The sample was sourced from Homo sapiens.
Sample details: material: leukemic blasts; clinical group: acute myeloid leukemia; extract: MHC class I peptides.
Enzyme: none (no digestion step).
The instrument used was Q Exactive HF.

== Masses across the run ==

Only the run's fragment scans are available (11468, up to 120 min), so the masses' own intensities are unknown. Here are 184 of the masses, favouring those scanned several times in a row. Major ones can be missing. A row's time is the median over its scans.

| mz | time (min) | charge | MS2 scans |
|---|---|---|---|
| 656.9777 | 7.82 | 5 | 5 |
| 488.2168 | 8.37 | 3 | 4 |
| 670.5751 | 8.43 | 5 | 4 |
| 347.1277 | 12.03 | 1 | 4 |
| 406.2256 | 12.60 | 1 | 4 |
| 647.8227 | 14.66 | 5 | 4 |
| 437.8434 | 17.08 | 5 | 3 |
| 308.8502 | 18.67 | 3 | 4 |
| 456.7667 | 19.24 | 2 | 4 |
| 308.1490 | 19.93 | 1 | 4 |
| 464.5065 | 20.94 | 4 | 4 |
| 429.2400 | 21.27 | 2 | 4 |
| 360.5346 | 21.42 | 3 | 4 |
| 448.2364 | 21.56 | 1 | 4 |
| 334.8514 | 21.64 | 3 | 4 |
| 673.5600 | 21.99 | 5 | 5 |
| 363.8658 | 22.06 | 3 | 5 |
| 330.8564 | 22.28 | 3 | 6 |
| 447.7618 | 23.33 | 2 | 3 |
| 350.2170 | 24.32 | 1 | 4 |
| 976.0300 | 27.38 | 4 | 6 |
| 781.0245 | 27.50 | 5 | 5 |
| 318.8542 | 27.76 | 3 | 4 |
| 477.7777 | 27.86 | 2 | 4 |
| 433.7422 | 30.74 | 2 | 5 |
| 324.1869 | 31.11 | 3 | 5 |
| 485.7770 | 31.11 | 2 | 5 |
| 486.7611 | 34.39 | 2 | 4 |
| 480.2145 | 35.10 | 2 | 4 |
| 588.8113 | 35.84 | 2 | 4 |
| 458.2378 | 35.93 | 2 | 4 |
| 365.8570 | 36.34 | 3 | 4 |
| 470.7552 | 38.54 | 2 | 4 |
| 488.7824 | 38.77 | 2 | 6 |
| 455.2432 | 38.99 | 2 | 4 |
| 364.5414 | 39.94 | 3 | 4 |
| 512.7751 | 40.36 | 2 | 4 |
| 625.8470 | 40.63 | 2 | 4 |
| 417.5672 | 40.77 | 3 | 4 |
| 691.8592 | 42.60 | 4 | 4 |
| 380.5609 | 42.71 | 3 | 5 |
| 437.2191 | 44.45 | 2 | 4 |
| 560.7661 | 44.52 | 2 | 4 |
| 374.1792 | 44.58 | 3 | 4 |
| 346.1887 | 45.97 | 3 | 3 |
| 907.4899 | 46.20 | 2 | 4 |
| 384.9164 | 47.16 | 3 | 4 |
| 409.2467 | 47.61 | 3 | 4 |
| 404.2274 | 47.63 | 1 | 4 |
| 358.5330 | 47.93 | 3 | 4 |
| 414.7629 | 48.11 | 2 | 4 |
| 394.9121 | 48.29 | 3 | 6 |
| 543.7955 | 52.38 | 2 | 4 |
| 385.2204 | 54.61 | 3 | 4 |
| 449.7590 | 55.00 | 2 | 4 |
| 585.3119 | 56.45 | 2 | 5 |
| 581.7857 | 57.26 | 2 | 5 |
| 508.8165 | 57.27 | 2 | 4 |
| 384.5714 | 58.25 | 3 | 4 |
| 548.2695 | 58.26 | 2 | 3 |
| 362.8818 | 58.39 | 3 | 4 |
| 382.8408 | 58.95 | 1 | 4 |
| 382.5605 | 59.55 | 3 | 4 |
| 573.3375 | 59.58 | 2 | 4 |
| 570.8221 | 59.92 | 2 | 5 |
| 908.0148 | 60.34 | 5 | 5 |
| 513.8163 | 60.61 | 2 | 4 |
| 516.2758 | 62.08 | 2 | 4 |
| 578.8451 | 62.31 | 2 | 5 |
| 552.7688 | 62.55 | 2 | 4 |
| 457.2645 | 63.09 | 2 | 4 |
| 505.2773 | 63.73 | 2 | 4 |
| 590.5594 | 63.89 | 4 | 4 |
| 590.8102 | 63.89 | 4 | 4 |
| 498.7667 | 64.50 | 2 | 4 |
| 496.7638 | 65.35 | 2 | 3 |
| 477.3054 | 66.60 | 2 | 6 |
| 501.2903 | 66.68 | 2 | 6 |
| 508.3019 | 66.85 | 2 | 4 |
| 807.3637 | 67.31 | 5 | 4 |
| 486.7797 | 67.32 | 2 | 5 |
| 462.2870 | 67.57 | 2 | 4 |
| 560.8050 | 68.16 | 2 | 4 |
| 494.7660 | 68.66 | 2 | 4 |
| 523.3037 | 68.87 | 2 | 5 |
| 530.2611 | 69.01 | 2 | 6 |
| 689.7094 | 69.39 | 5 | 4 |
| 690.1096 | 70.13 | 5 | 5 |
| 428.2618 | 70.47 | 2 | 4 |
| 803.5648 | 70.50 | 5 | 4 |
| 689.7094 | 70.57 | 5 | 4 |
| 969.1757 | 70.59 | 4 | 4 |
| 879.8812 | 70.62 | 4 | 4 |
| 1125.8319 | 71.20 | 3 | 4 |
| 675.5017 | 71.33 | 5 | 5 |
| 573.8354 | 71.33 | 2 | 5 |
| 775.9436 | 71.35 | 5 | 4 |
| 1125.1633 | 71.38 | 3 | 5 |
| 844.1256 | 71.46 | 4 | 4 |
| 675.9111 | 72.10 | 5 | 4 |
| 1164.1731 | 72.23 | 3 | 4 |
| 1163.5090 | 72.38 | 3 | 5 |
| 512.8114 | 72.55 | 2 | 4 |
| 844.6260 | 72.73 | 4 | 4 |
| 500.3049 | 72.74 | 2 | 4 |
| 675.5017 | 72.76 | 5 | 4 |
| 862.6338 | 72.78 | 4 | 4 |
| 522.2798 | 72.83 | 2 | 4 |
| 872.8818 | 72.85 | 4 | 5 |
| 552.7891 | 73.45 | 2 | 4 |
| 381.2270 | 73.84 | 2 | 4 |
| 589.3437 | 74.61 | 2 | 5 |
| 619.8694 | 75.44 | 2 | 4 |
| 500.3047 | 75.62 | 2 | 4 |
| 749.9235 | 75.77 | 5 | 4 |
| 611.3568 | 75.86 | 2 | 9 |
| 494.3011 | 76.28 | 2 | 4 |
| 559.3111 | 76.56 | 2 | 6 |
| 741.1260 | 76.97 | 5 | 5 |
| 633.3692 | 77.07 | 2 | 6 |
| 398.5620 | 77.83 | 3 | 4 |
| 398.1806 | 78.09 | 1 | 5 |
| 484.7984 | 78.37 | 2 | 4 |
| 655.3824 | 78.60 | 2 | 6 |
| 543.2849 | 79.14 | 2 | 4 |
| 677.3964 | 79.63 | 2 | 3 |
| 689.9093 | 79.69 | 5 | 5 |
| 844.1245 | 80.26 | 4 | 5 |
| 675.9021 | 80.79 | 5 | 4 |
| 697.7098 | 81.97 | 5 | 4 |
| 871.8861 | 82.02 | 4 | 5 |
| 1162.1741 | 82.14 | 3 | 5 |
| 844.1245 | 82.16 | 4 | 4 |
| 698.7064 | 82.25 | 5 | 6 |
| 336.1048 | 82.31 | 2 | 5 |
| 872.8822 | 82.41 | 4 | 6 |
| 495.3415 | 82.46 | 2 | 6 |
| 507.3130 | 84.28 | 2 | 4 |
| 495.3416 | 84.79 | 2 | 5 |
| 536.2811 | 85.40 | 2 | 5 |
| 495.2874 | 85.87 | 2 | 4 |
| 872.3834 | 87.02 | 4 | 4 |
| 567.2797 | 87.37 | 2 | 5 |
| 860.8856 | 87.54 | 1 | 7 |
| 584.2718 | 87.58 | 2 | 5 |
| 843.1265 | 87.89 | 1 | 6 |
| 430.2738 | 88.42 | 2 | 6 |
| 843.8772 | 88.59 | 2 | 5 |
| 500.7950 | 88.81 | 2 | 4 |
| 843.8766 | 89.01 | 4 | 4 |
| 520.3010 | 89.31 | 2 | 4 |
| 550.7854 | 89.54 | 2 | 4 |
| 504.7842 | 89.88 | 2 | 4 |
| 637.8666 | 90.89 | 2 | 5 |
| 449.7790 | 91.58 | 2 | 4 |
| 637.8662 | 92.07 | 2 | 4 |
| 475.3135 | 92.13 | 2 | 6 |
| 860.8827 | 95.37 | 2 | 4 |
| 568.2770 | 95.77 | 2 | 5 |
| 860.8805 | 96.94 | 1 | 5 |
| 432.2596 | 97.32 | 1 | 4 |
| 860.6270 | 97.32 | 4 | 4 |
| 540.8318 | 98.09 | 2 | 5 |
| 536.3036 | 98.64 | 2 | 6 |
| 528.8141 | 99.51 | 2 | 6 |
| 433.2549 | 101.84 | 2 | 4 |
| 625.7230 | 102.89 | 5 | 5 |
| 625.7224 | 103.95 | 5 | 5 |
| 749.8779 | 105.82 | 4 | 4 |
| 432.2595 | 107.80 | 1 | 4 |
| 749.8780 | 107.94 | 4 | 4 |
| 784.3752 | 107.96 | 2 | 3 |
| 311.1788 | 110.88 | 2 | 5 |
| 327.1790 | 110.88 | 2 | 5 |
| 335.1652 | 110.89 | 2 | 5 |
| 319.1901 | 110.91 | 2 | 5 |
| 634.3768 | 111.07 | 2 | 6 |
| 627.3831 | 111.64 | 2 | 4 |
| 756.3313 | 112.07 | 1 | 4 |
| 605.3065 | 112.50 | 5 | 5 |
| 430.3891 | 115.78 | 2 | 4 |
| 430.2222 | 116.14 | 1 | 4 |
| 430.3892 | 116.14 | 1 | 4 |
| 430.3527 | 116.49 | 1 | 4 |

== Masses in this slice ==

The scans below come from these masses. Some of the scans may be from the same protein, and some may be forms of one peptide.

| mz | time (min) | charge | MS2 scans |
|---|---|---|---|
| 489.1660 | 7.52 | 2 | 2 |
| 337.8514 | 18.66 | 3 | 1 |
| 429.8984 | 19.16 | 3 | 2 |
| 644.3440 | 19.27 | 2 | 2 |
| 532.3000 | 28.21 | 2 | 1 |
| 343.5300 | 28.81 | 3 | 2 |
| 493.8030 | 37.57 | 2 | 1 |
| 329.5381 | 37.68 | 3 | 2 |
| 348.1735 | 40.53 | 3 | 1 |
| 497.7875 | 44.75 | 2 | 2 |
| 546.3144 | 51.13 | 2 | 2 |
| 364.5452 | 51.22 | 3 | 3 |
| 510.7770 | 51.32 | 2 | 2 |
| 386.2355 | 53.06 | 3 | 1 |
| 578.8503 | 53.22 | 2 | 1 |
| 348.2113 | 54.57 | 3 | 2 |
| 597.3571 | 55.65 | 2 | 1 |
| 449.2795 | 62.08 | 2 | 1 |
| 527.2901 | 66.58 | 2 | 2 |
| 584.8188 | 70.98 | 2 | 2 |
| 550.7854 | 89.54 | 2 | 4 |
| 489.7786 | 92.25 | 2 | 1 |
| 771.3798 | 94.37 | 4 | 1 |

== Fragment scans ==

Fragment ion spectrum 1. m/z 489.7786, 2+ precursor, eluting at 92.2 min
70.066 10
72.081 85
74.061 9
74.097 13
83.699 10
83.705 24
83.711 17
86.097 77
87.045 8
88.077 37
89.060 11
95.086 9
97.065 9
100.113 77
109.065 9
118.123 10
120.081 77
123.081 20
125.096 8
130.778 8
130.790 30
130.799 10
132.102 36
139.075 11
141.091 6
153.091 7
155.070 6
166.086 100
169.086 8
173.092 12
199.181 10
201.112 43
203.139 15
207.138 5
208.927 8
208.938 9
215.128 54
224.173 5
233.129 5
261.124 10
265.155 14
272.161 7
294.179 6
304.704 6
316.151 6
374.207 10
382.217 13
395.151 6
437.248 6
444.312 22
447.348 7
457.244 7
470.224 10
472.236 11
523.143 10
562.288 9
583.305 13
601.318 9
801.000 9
Fragment matches: y1 at 132.10; y2 at 203.14; b2 at 261.12; b3 at 374.21; b5 at 562.29; b4-H2O at 457.24; a2 at 233.13; immonium P at 70.07; immonium T at 74.06; immonium L/I at 86.10
Peptide candidates:
  PYLTSITAL (98%)

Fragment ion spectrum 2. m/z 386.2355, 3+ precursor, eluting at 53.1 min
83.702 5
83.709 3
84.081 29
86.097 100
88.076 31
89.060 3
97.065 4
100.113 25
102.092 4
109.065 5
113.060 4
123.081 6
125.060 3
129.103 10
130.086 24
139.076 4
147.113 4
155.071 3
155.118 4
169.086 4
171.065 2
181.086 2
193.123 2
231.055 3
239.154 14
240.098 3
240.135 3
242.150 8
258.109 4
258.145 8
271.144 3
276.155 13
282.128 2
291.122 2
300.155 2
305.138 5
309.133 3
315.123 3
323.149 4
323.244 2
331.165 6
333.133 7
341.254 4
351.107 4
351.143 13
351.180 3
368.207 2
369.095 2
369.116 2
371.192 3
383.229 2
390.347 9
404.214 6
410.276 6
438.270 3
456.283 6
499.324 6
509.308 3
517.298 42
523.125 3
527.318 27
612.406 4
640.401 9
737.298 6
Fragment matches: y1 at 147.11; y2 at 276.16; y3 at 404.21; y4 at 517.30; b3 at 341.25; b4 at 456.28; b5 at 527.32; b6 at 640.40; y1-H2O at 129.10; y1-NH3 at 130.09; y2-H2O at 258.15; b3-H2O at 323.24; b4-H2O at 438.27; b5-H2O at 509.31; a5 at 499.32; a6 at 612.41; QE-H2O internal at 240.10; IQ internal at 242.15; QE internal at 258.11; LDA internal at 300.16; IQE internal at 371.19; immonium K-NH3 at 84.08; immonium L/I at 86.10
Peptide candidates:
  KVLDAIIQEK (99%)

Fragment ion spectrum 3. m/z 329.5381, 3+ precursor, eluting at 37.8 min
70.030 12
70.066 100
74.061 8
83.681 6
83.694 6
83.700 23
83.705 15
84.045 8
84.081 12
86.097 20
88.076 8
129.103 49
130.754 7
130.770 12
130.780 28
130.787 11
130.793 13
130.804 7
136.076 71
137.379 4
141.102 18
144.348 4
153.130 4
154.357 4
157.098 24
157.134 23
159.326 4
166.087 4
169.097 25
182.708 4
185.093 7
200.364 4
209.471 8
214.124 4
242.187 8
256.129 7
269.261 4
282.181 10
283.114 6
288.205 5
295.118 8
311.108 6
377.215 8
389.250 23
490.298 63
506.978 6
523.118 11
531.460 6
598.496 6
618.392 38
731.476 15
Fragment matches: y2 at 288.21; y3 at 389.25; y4 at 490.30; y5 at 618.39; y6 at 731.48; b2 at 185.09; b3 at 256.13; a2 at 157.10; PAL internal at 282.18; immonium P at 70.07; immonium T at 74.06; immonium K-NH3 at 84.08; immonium L/I at 86.10
Peptide candidates:
  SPALKTTRL (99%)

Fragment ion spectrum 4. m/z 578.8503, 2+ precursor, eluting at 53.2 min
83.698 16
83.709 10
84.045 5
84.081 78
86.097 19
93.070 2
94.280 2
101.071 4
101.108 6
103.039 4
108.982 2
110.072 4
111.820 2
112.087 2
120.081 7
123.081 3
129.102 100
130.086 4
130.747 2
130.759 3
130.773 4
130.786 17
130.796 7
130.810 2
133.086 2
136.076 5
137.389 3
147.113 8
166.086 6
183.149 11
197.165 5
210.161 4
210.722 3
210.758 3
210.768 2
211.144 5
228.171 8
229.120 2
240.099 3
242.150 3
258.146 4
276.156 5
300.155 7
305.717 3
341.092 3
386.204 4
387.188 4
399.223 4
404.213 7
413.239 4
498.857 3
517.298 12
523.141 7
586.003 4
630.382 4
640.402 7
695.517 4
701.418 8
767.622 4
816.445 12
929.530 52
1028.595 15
The same neutral mass as scan 2, at another charge and at about the same time. The peaks in common include scan 2's b6, y1, y2, y3 and y4.
Fragment matches: y1 at 147.11; y2 at 276.16; y3 at 404.21; y4 at 517.30; y5 at 630.38; y6 at 701.42; y7 at 816.45; y8 at 929.53; y9 at 1028.60; b2 at 228.17; b6 at 640.40; y1-H2O at 129.10; y1-NH3 at 130.09; y2-H2O at 258.15; y3-H2O at 386.20; y3-NH3 at 387.19; b2-H2O at 210.16; b2-NH3 at 211.14; a1 at 101.11; LDA internal at 300.16; VLDA internal at 399.22; LDAI internal at 413.24; immonium E-H2O at 84.05; immonium K-NH3 at 84.08; immonium L/I at 86.10; immonium Q at 101.07
Peptide candidates:
  KVLDAIIQEK (99%)

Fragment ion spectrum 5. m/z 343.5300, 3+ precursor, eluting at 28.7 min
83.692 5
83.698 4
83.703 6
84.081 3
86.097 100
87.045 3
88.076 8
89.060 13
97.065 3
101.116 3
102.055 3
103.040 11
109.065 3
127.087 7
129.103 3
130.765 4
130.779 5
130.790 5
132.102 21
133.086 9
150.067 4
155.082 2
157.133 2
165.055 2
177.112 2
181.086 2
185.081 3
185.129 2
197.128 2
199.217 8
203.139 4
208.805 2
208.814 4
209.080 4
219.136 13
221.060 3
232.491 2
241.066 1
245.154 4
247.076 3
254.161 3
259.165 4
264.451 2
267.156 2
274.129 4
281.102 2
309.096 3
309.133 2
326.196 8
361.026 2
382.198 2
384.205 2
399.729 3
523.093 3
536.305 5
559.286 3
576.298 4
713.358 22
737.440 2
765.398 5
Fragment matches: y1 at 132.10; y2 at 203.14; y6 at 737.44; b2 at 155.08; b5 at 576.30; b6 at 713.36; y2-H2O at 185.13; b3-H2O at 274.13; a2 at 127.09; HQRH internal at 559.29; immonium L/I at 86.10
Peptide candidates:
  GPHQRHIAL (99%)

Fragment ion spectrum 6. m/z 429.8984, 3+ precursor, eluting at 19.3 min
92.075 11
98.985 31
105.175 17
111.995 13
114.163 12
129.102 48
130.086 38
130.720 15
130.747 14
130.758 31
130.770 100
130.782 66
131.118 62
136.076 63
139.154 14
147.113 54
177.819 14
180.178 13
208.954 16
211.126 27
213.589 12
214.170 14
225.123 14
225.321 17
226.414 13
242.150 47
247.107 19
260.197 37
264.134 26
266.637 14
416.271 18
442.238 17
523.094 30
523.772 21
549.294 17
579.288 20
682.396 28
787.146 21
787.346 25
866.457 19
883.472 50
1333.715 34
Fragment matches: y1 at 147.11; y2 at 260.20; y5 at 682.40; y7 at 883.47; y7++ at 442.24; y8++ at 523.77; b2 at 242.15; y1-H2O at 129.10; y1-NH3 at 130.09; y7-NH3 at 866.46; y9-NH3++ at 579.29; b2-NH3 at 225.12; immonium Y at 136.08
Peptide candidates:
  IQYSNHRELK (99%)

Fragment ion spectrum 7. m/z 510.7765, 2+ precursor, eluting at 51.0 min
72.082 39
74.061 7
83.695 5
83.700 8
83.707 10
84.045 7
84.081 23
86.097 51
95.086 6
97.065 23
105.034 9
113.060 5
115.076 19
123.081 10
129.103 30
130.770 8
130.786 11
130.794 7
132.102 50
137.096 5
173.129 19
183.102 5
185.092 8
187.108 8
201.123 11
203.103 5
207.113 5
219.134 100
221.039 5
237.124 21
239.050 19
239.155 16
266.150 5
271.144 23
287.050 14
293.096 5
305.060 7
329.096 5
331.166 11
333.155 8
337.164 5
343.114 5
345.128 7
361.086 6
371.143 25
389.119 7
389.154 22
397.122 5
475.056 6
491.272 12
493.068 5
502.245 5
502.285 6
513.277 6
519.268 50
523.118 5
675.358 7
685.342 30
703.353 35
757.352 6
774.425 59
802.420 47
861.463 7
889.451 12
Fragment matches: y1 at 132.10; y2 at 219.13; y5 at 502.29; b4 at 519.27; b6 at 703.35; b7 at 802.42; b8 at 889.45; y2-H2O at 201.12; b4-NH3 at 502.25; b6-H2O at 685.34; a4 at 491.27; a6 at 675.36; a7 at 774.43; a8 at 861.46; PS internal at 185.09; SV internal at 187.11; immonium V at 72.08; immonium Q-NH3 at 84.05; immonium L/I at 86.10
Peptide candidates:
  YRAQPSVSL (99%)

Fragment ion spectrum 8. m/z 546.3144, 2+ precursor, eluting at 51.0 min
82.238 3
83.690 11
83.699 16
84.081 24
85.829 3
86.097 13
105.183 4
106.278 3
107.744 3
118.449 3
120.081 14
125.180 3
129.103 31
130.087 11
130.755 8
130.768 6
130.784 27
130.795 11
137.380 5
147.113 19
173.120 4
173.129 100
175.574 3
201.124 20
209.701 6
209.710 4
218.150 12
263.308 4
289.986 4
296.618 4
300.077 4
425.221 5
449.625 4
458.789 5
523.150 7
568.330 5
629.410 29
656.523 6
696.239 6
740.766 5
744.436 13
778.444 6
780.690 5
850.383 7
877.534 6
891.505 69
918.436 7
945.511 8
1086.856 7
Fragment matches: y1 at 147.11; y2 at 218.15; y6 at 629.41; y7 at 744.44; y8 at 891.51; b2 at 201.12; b9 at 945.51; y1-H2O at 129.10; y1-NH3 at 130.09; a2 at 173.13; immonium K-NH3 at 84.08; immonium L/I at 86.10; immonium F at 120.08
Peptide candidates:
  SIFDGRVVAK (99%)

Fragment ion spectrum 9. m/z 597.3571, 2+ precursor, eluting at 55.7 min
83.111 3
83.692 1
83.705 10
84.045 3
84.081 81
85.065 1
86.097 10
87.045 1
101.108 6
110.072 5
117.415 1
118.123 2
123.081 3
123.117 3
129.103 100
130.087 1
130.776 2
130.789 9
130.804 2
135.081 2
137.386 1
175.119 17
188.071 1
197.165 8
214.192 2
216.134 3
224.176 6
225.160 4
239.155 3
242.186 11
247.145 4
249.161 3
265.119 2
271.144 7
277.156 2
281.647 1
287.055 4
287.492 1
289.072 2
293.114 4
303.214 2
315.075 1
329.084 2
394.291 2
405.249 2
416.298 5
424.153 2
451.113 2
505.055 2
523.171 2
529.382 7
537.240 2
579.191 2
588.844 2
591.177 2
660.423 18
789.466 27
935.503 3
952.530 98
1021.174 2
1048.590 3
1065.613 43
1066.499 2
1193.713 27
Fragment matches: y1 at 175.12; y2 at 303.21; y3 at 416.30; y4 at 529.38; y5 at 660.42; y6 at 789.47; y7 at 952.53; y8 at 1065.61; b2 at 242.19; b3 at 405.25; y7-NH3 at 935.50; y8-NH3 at 1048.59; b2-H2O at 224.18; b2-NH3 at 225.16; a1 at 101.11; a2 at 214.19; p-NH3++ at 588.84; p at 1193.71; LY-CO internal at 249.16; YE-CO internal at 265.12; LY internal at 277.16; YE internal at 293.11; YEM internal at 424.15; LYEM internal at 537.24; immonium E-H2O at 84.05; immonium K-NH3 at 84.08; immonium L/I at 86.10
Peptide candidates:
  KLYEMILKR (99%)

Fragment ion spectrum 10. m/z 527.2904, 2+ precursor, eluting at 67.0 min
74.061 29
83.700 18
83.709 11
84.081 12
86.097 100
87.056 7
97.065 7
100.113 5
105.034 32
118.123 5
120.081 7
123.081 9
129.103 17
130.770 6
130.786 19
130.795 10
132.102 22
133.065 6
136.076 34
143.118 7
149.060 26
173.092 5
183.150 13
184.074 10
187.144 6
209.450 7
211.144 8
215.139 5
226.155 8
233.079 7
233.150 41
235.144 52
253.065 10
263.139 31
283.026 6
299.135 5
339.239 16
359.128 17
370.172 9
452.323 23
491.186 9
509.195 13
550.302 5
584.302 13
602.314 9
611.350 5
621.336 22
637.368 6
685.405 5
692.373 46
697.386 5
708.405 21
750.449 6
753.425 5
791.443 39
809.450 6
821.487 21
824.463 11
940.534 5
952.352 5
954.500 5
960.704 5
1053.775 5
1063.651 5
Fragment matches: y4 at 550.30; y5 at 621.34; y6 at 692.37; y7 at 791.44; y8 at 954.50; b2 at 263.14; a2 at 235.14; immonium F at 120.08; immonium Y at 136.08
Peptide candidates:
  VYVAAVREF (99%)
Probably mixed in: LPKIPSNATL [z=2] - y1 at 132.10; b2 at 211.14; y2 at 233.15; b3 at 339.24; b4 at 452.32; y6 at 602.31; b7 at 750.45; b8 at 821.49

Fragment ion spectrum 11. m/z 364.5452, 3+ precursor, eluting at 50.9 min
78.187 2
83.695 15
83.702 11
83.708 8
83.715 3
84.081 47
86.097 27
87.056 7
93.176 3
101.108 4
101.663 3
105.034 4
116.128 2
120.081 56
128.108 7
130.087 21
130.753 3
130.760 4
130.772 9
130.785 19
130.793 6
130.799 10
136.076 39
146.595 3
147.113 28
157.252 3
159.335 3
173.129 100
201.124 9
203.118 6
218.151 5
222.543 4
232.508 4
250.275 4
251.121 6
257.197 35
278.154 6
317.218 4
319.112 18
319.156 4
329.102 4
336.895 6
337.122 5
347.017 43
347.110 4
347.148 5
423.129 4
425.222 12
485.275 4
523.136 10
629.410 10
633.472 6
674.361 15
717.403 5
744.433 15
The same neutral mass as scan 8, at another charge and at about the same time. Recurring here: scan 8's b2, y1, y2, y6 and y7.
Fragment matches: y1 at 147.11; y2 at 218.15; y3 at 317.22; y6 at 629.41; y7 at 744.43; b2 at 201.12; y1-NH3 at 130.09; a2 at 173.13; immonium K-NH3 at 84.08; immonium L/I at 86.10; immonium K at 101.11; immonium F at 120.08
Peptide candidates:
  SIFDGRVVAK (99%)

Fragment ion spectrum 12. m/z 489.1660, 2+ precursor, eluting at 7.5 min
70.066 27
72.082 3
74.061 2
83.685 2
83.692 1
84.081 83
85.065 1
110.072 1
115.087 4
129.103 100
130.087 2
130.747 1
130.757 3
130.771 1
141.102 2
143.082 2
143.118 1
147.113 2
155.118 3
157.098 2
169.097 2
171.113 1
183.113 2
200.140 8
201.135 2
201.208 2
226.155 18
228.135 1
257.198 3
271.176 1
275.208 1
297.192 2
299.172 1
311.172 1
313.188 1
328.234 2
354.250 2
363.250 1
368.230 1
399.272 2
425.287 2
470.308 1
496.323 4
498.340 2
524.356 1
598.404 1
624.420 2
Fragment matches: none made
Peptide candidates: unknown

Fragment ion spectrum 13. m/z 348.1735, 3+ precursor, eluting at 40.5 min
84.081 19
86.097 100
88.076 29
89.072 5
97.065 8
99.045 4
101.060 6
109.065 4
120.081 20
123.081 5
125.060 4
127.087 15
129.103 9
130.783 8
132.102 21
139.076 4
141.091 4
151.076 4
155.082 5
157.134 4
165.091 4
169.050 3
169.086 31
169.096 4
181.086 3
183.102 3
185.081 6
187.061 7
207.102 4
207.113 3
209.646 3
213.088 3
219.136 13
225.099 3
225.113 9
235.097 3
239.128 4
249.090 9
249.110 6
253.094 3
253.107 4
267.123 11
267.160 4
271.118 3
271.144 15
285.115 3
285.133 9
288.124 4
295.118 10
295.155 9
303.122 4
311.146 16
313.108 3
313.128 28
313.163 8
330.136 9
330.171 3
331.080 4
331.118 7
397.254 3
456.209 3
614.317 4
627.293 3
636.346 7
Fragment matches: y1 at 132.10; y5 at 636.35; b2 at 155.08; b8++ at 456.21; a2 at 127.09; immonium L/I at 86.10; immonium F at 120.08
Peptide candidates:
  GPDHNRSFI (80%)

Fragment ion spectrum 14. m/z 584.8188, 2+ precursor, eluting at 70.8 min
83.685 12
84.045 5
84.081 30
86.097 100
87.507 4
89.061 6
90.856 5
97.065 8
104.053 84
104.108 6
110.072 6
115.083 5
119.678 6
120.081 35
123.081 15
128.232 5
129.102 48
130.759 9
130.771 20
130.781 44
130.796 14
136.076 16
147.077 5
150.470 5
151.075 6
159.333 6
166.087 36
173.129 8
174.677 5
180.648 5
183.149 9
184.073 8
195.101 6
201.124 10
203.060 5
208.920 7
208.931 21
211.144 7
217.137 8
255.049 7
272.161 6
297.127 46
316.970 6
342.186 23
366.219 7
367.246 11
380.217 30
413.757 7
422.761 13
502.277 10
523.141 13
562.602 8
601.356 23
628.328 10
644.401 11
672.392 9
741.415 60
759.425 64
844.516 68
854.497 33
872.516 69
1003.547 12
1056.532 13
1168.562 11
Fragment matches: y1 at 166.09; y2 at 297.13; b2 at 211.14; b3 at 367.25; b5 at 601.36; b6 at 672.39; b7 at 759.43; b7++ at 380.22; b8 at 872.52; b9 at 1003.55; b9++ at 502.28; b7-H2O at 741.42; b8-H2O at 854.50; a2 at 183.15; a6 at 644.40; a8 at 844.52; SI-CO internal at 173.13; SI internal at 201.12; ASI internal at 272.16; immonium L/I at 86.10; immonium M at 104.05; immonium H at 110.07; immonium F at 120.08
Peptide candidates:
  LPRPHASIMF (99%)

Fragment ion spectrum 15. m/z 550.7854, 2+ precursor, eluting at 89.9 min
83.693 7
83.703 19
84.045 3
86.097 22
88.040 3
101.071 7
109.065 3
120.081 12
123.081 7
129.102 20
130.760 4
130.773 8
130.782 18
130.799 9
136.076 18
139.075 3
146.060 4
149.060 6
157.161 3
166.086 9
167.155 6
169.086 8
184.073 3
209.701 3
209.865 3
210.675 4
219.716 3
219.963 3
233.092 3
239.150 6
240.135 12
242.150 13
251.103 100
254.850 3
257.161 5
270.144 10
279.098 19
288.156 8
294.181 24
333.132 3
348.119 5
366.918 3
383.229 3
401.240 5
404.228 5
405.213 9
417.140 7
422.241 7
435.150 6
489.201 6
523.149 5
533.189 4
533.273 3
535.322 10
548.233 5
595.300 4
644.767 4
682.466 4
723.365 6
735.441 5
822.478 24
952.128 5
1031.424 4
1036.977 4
Fragment matches: y1 at 166.09; y2 at 294.18; y3 at 422.24; y4 at 535.32; y6 at 735.44; y7 at 822.48; b2 at 279.10; y3-H2O at 404.23; y3-NH3 at 405.21; b3-H2O at 348.12; b4-H2O at 435.15; b5-H2O at 548.23; a1 at 88.04; a2 at 251.10; LQ internal at 242.15; QK internal at 257.16; SSI-H2O internal at 270.14; SSI internal at 288.16; SSIL internal at 401.24; immonium Q-NH3 at 84.05; immonium L/I at 86.10; immonium Q at 101.07; immonium F at 120.08; immonium Y at 136.08
Peptide candidates:
  DYSSILQKF (99%)

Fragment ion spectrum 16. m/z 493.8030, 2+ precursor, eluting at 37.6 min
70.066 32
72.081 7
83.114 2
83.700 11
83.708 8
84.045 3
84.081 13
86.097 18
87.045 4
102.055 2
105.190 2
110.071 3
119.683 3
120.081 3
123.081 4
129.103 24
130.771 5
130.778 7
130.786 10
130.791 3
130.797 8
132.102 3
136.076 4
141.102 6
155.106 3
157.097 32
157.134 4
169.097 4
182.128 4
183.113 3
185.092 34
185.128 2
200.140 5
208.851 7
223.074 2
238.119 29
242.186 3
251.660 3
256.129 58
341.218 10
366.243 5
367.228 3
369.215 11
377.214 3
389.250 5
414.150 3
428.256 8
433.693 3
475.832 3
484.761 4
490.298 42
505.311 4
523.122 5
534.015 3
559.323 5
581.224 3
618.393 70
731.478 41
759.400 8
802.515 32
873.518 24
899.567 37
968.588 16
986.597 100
Same neutral mass as scan 3, at another charge and at about the same time. The peaks in common include scan 3's b2, b3, y3, y4, y5 and y6.
Fragment matches: y1 at 132.10; y3 at 389.25; y4 at 490.30; y5 at 618.39; y6 at 731.48; y6++ at 366.24; y7 at 802.52; y8 at 899.57; b2 at 185.09; b3 at 256.13; b4 at 369.22; b8++ at 428.26; b3-H2O at 238.12; a2 at 157.10; a4 at 341.22; p at 986.60; PA-CO internal at 141.10; AL-CO internal at 157.13; PA internal at 169.10; AL internal at 185.13; LK internal at 242.19; immonium P at 70.07; immonium K-NH3 at 84.08; immonium L/I at 86.10
Peptide candidates:
  SPALKTTRL (99%)

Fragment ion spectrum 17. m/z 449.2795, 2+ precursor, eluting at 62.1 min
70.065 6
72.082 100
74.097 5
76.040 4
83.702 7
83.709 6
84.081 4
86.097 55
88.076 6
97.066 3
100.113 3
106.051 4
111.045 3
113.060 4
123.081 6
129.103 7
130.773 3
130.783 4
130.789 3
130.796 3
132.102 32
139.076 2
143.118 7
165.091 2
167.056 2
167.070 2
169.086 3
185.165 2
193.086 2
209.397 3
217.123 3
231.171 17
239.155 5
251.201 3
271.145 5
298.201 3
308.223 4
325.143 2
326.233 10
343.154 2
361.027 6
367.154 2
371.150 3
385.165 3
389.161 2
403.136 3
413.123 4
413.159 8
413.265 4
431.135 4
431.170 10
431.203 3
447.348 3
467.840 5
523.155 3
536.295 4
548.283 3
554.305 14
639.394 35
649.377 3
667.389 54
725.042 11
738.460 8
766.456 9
Fragment matches: y1 at 132.10; y2 at 231.17; b6 at 554.31; b7 at 667.39; b8 at 766.46; b6-H2O at 536.30; b7-H2O at 649.38; a7 at 639.39; a8 at 738.46; immonium P at 70.07; immonium V at 72.08; immonium L/I at 86.10
Peptide candidates:
  APRAASIVL (90%)

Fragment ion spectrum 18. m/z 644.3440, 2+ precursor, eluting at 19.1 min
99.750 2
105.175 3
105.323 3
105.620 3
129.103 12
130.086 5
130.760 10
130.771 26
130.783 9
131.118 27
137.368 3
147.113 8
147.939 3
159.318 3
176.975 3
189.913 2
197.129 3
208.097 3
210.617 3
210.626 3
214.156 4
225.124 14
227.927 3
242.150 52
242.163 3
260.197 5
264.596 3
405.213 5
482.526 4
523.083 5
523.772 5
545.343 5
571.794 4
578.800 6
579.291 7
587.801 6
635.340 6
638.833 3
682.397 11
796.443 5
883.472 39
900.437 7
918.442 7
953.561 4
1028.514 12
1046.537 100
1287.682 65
Same neutral mass as scan 6, in a different charge state and at about the same time. Shared peaks include that scan's b2, y1, y2, y5, y7 and y8++.
Fragment matches: y1 at 147.11; y2 at 260.20; y4 at 545.34; y5 at 682.40; y6 at 796.44; y7 at 883.47; y8 at 1046.54; y8++ at 523.77; y9++ at 587.80; b2 at 242.15; b3 at 405.21; y1-H2O at 129.10; y1-NH3 at 130.09; y9-H2O++ at 578.80; y9-NH3++ at 579.29; b2-NH3 at 225.12; a2 at 214.16; p-H2O++ at 635.34; p at 1287.68
Peptide candidates:
  IQYSNHRELK (99%)

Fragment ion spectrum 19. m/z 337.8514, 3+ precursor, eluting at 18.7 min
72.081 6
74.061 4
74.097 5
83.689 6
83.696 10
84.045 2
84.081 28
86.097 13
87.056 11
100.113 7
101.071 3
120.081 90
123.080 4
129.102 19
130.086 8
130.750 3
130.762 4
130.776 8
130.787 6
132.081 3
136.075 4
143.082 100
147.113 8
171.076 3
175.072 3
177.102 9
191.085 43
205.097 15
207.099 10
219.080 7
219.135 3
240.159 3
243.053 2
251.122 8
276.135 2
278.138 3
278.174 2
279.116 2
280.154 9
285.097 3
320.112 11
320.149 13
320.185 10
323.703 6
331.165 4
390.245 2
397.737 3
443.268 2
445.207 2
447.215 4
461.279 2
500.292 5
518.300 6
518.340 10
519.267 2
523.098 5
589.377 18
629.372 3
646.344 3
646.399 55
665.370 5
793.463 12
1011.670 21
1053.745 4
Fragment matches: y1 at 147.11; y1++ at 74.06; y4 at 518.34; y5 at 589.38; y6 at 646.40; y6++ at 323.70; y7 at 793.46; b2 at 219.08; y1-H2O at 129.10; y1-NH3 at 130.09; y6-NH3 at 629.37; a2 at 191.09; FGA internal at 276.14; immonium K-NH3 at 84.08; immonium F at 120.08
Peptide candidates:
  SMFGASRKK (99%)

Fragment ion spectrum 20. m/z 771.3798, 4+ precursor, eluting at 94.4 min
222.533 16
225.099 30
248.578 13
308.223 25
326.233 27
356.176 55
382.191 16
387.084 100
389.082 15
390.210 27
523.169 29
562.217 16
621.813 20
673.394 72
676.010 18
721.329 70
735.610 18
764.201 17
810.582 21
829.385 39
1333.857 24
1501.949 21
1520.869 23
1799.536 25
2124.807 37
Fragment matches: none made
Peptide candidates: no peptide assigned

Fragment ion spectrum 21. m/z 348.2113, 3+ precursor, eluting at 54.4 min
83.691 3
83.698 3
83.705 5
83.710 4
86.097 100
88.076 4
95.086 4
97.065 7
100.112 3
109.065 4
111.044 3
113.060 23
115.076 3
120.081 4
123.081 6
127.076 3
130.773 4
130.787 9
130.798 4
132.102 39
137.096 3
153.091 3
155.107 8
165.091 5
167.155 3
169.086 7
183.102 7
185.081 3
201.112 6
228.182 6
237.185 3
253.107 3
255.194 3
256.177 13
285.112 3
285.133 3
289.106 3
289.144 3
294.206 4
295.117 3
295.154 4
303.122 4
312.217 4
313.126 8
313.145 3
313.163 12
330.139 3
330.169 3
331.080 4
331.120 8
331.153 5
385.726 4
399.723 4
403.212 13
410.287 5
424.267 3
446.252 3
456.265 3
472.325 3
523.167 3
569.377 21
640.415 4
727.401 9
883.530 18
Fragment matches: y1 at 132.10; y4 at 472.33; y5 at 569.38; y6 at 640.42; b2 at 256.18; b3 at 403.21; b6 at 727.40; b7++ at 399.72; b8++ at 456.27; b2-NH3++ at 120.08; a2 at 228.18; immonium L/I at 86.10
Peptide candidates:
  RVM[Oxidation]APRALL (99%)

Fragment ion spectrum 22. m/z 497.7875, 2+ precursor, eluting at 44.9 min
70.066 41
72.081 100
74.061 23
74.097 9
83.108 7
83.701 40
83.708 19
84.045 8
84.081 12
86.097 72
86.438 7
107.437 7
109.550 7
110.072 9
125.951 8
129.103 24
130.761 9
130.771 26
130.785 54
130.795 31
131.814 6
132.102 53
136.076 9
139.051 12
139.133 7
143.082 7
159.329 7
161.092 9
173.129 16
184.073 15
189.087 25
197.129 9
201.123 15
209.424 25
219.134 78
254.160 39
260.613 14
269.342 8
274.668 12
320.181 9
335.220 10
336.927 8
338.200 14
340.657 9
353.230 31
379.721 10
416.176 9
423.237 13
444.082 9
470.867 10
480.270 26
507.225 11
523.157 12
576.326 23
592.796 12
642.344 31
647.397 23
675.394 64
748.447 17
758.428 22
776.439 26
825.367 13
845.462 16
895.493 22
Fragment matches: y1 at 132.10; y2 at 219.13; y3 at 320.18; y6 at 642.34; y8 at 895.49; b2 at 197.13; b3 at 353.23; b6 at 675.39; b6++ at 338.20; b7 at 776.44; y2-H2O at 201.12; b3-H2O at 335.22; b7-H2O at 758.43; b7-H2O++ at 379.72; b8-H2O at 845.46; b8-H2O++ at 423.24; a6 at 647.40; a7 at 748.45; TS-CO internal at 161.09; TS internal at 189.09; PR internal at 254.16; PRPPQ internal at 576.33; immonium P at 70.07; immonium V at 72.08; immonium T at 74.06; immonium Q-NH3 at 84.05; immonium L/I at 86.10
Peptide candidates:
  VPRPPQTSL (99%)

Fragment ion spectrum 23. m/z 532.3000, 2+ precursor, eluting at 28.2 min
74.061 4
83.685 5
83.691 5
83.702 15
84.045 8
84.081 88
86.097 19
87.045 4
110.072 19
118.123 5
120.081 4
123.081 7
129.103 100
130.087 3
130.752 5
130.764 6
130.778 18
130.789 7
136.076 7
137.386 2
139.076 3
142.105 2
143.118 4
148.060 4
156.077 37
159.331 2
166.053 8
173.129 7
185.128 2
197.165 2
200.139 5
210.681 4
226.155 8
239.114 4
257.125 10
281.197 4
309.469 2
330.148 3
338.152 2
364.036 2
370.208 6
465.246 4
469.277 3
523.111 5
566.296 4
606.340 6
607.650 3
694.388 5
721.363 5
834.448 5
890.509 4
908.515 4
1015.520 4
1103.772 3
Fragment matches: y1 at 156.08; y2 at 257.13; y3 at 370.21; y4 at 469.28; y5 at 606.34; y6 at 721.36; y7 at 834.45; b6 at 694.39; b8 at 908.52; y2-H2O at 239.11; b8-H2O at 890.51; LDHV internal at 465.25; immonium T at 74.06; immonium K-NH3 at 84.08; immonium L/I at 86.10; immonium H at 110.07
Peptide candidates:
  KTLDHVLTH (99%)

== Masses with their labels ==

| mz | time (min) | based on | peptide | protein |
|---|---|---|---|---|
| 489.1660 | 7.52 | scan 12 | not assigned | - |
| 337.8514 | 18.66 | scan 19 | SMFGASRKK | CNOT2 |
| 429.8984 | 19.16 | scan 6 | IQYSNHRELK | PTBP3 |
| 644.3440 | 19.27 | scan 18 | IQYSNHRELK | PTBP3 |
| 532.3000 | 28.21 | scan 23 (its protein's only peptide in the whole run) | KTLDHVLTH | TBCD (rests on one peptide) |
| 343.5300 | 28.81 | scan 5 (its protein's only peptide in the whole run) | GPHQRHIAL | POLR1F (rests on one peptide) |
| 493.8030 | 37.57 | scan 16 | SPALKTTRL | CEP170 |
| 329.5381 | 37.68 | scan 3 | SPALKTTRL | CEP170 |
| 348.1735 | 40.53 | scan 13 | GPDHNRSFI (uncertain) | DHX9, if the peptide is right |
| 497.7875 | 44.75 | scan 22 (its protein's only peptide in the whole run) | VPRPPQTSL | WIZ (rests on one peptide) |
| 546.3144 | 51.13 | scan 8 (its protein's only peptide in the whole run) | SIFDGRVVAK | TMCO1 (rests on one peptide) |
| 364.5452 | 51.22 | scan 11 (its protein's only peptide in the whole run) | SIFDGRVVAK | TMCO1 (rests on one peptide) |
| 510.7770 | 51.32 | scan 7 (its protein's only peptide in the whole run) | YRAQPSVSL | RBM14 (rests on one peptide) |
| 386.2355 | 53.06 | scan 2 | KVLDAIIQEK | SMC4 |
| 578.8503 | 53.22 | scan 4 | KVLDAIIQEK | SMC4 |
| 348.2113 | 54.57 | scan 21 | RVM[Oxidation]APRALL | HLA-C |
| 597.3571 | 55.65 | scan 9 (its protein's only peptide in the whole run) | KLYEMILKR | ARL4C (rests on one peptide) |
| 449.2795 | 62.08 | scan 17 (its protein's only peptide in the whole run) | APRAASIVL | RAPGEF4 (rests on one peptide) |
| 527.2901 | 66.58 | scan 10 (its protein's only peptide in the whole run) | VYVAAVREF | WDR75 (rests on one peptide) |
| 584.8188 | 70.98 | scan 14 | LPRPHASIMF | DHX9 |
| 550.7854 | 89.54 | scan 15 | DYSSILQKF | FNBP1 |
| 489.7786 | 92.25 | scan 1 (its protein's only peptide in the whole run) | PYLTSITAL | MAP1A (rests on one peptide) |
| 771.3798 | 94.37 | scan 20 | not assigned | - |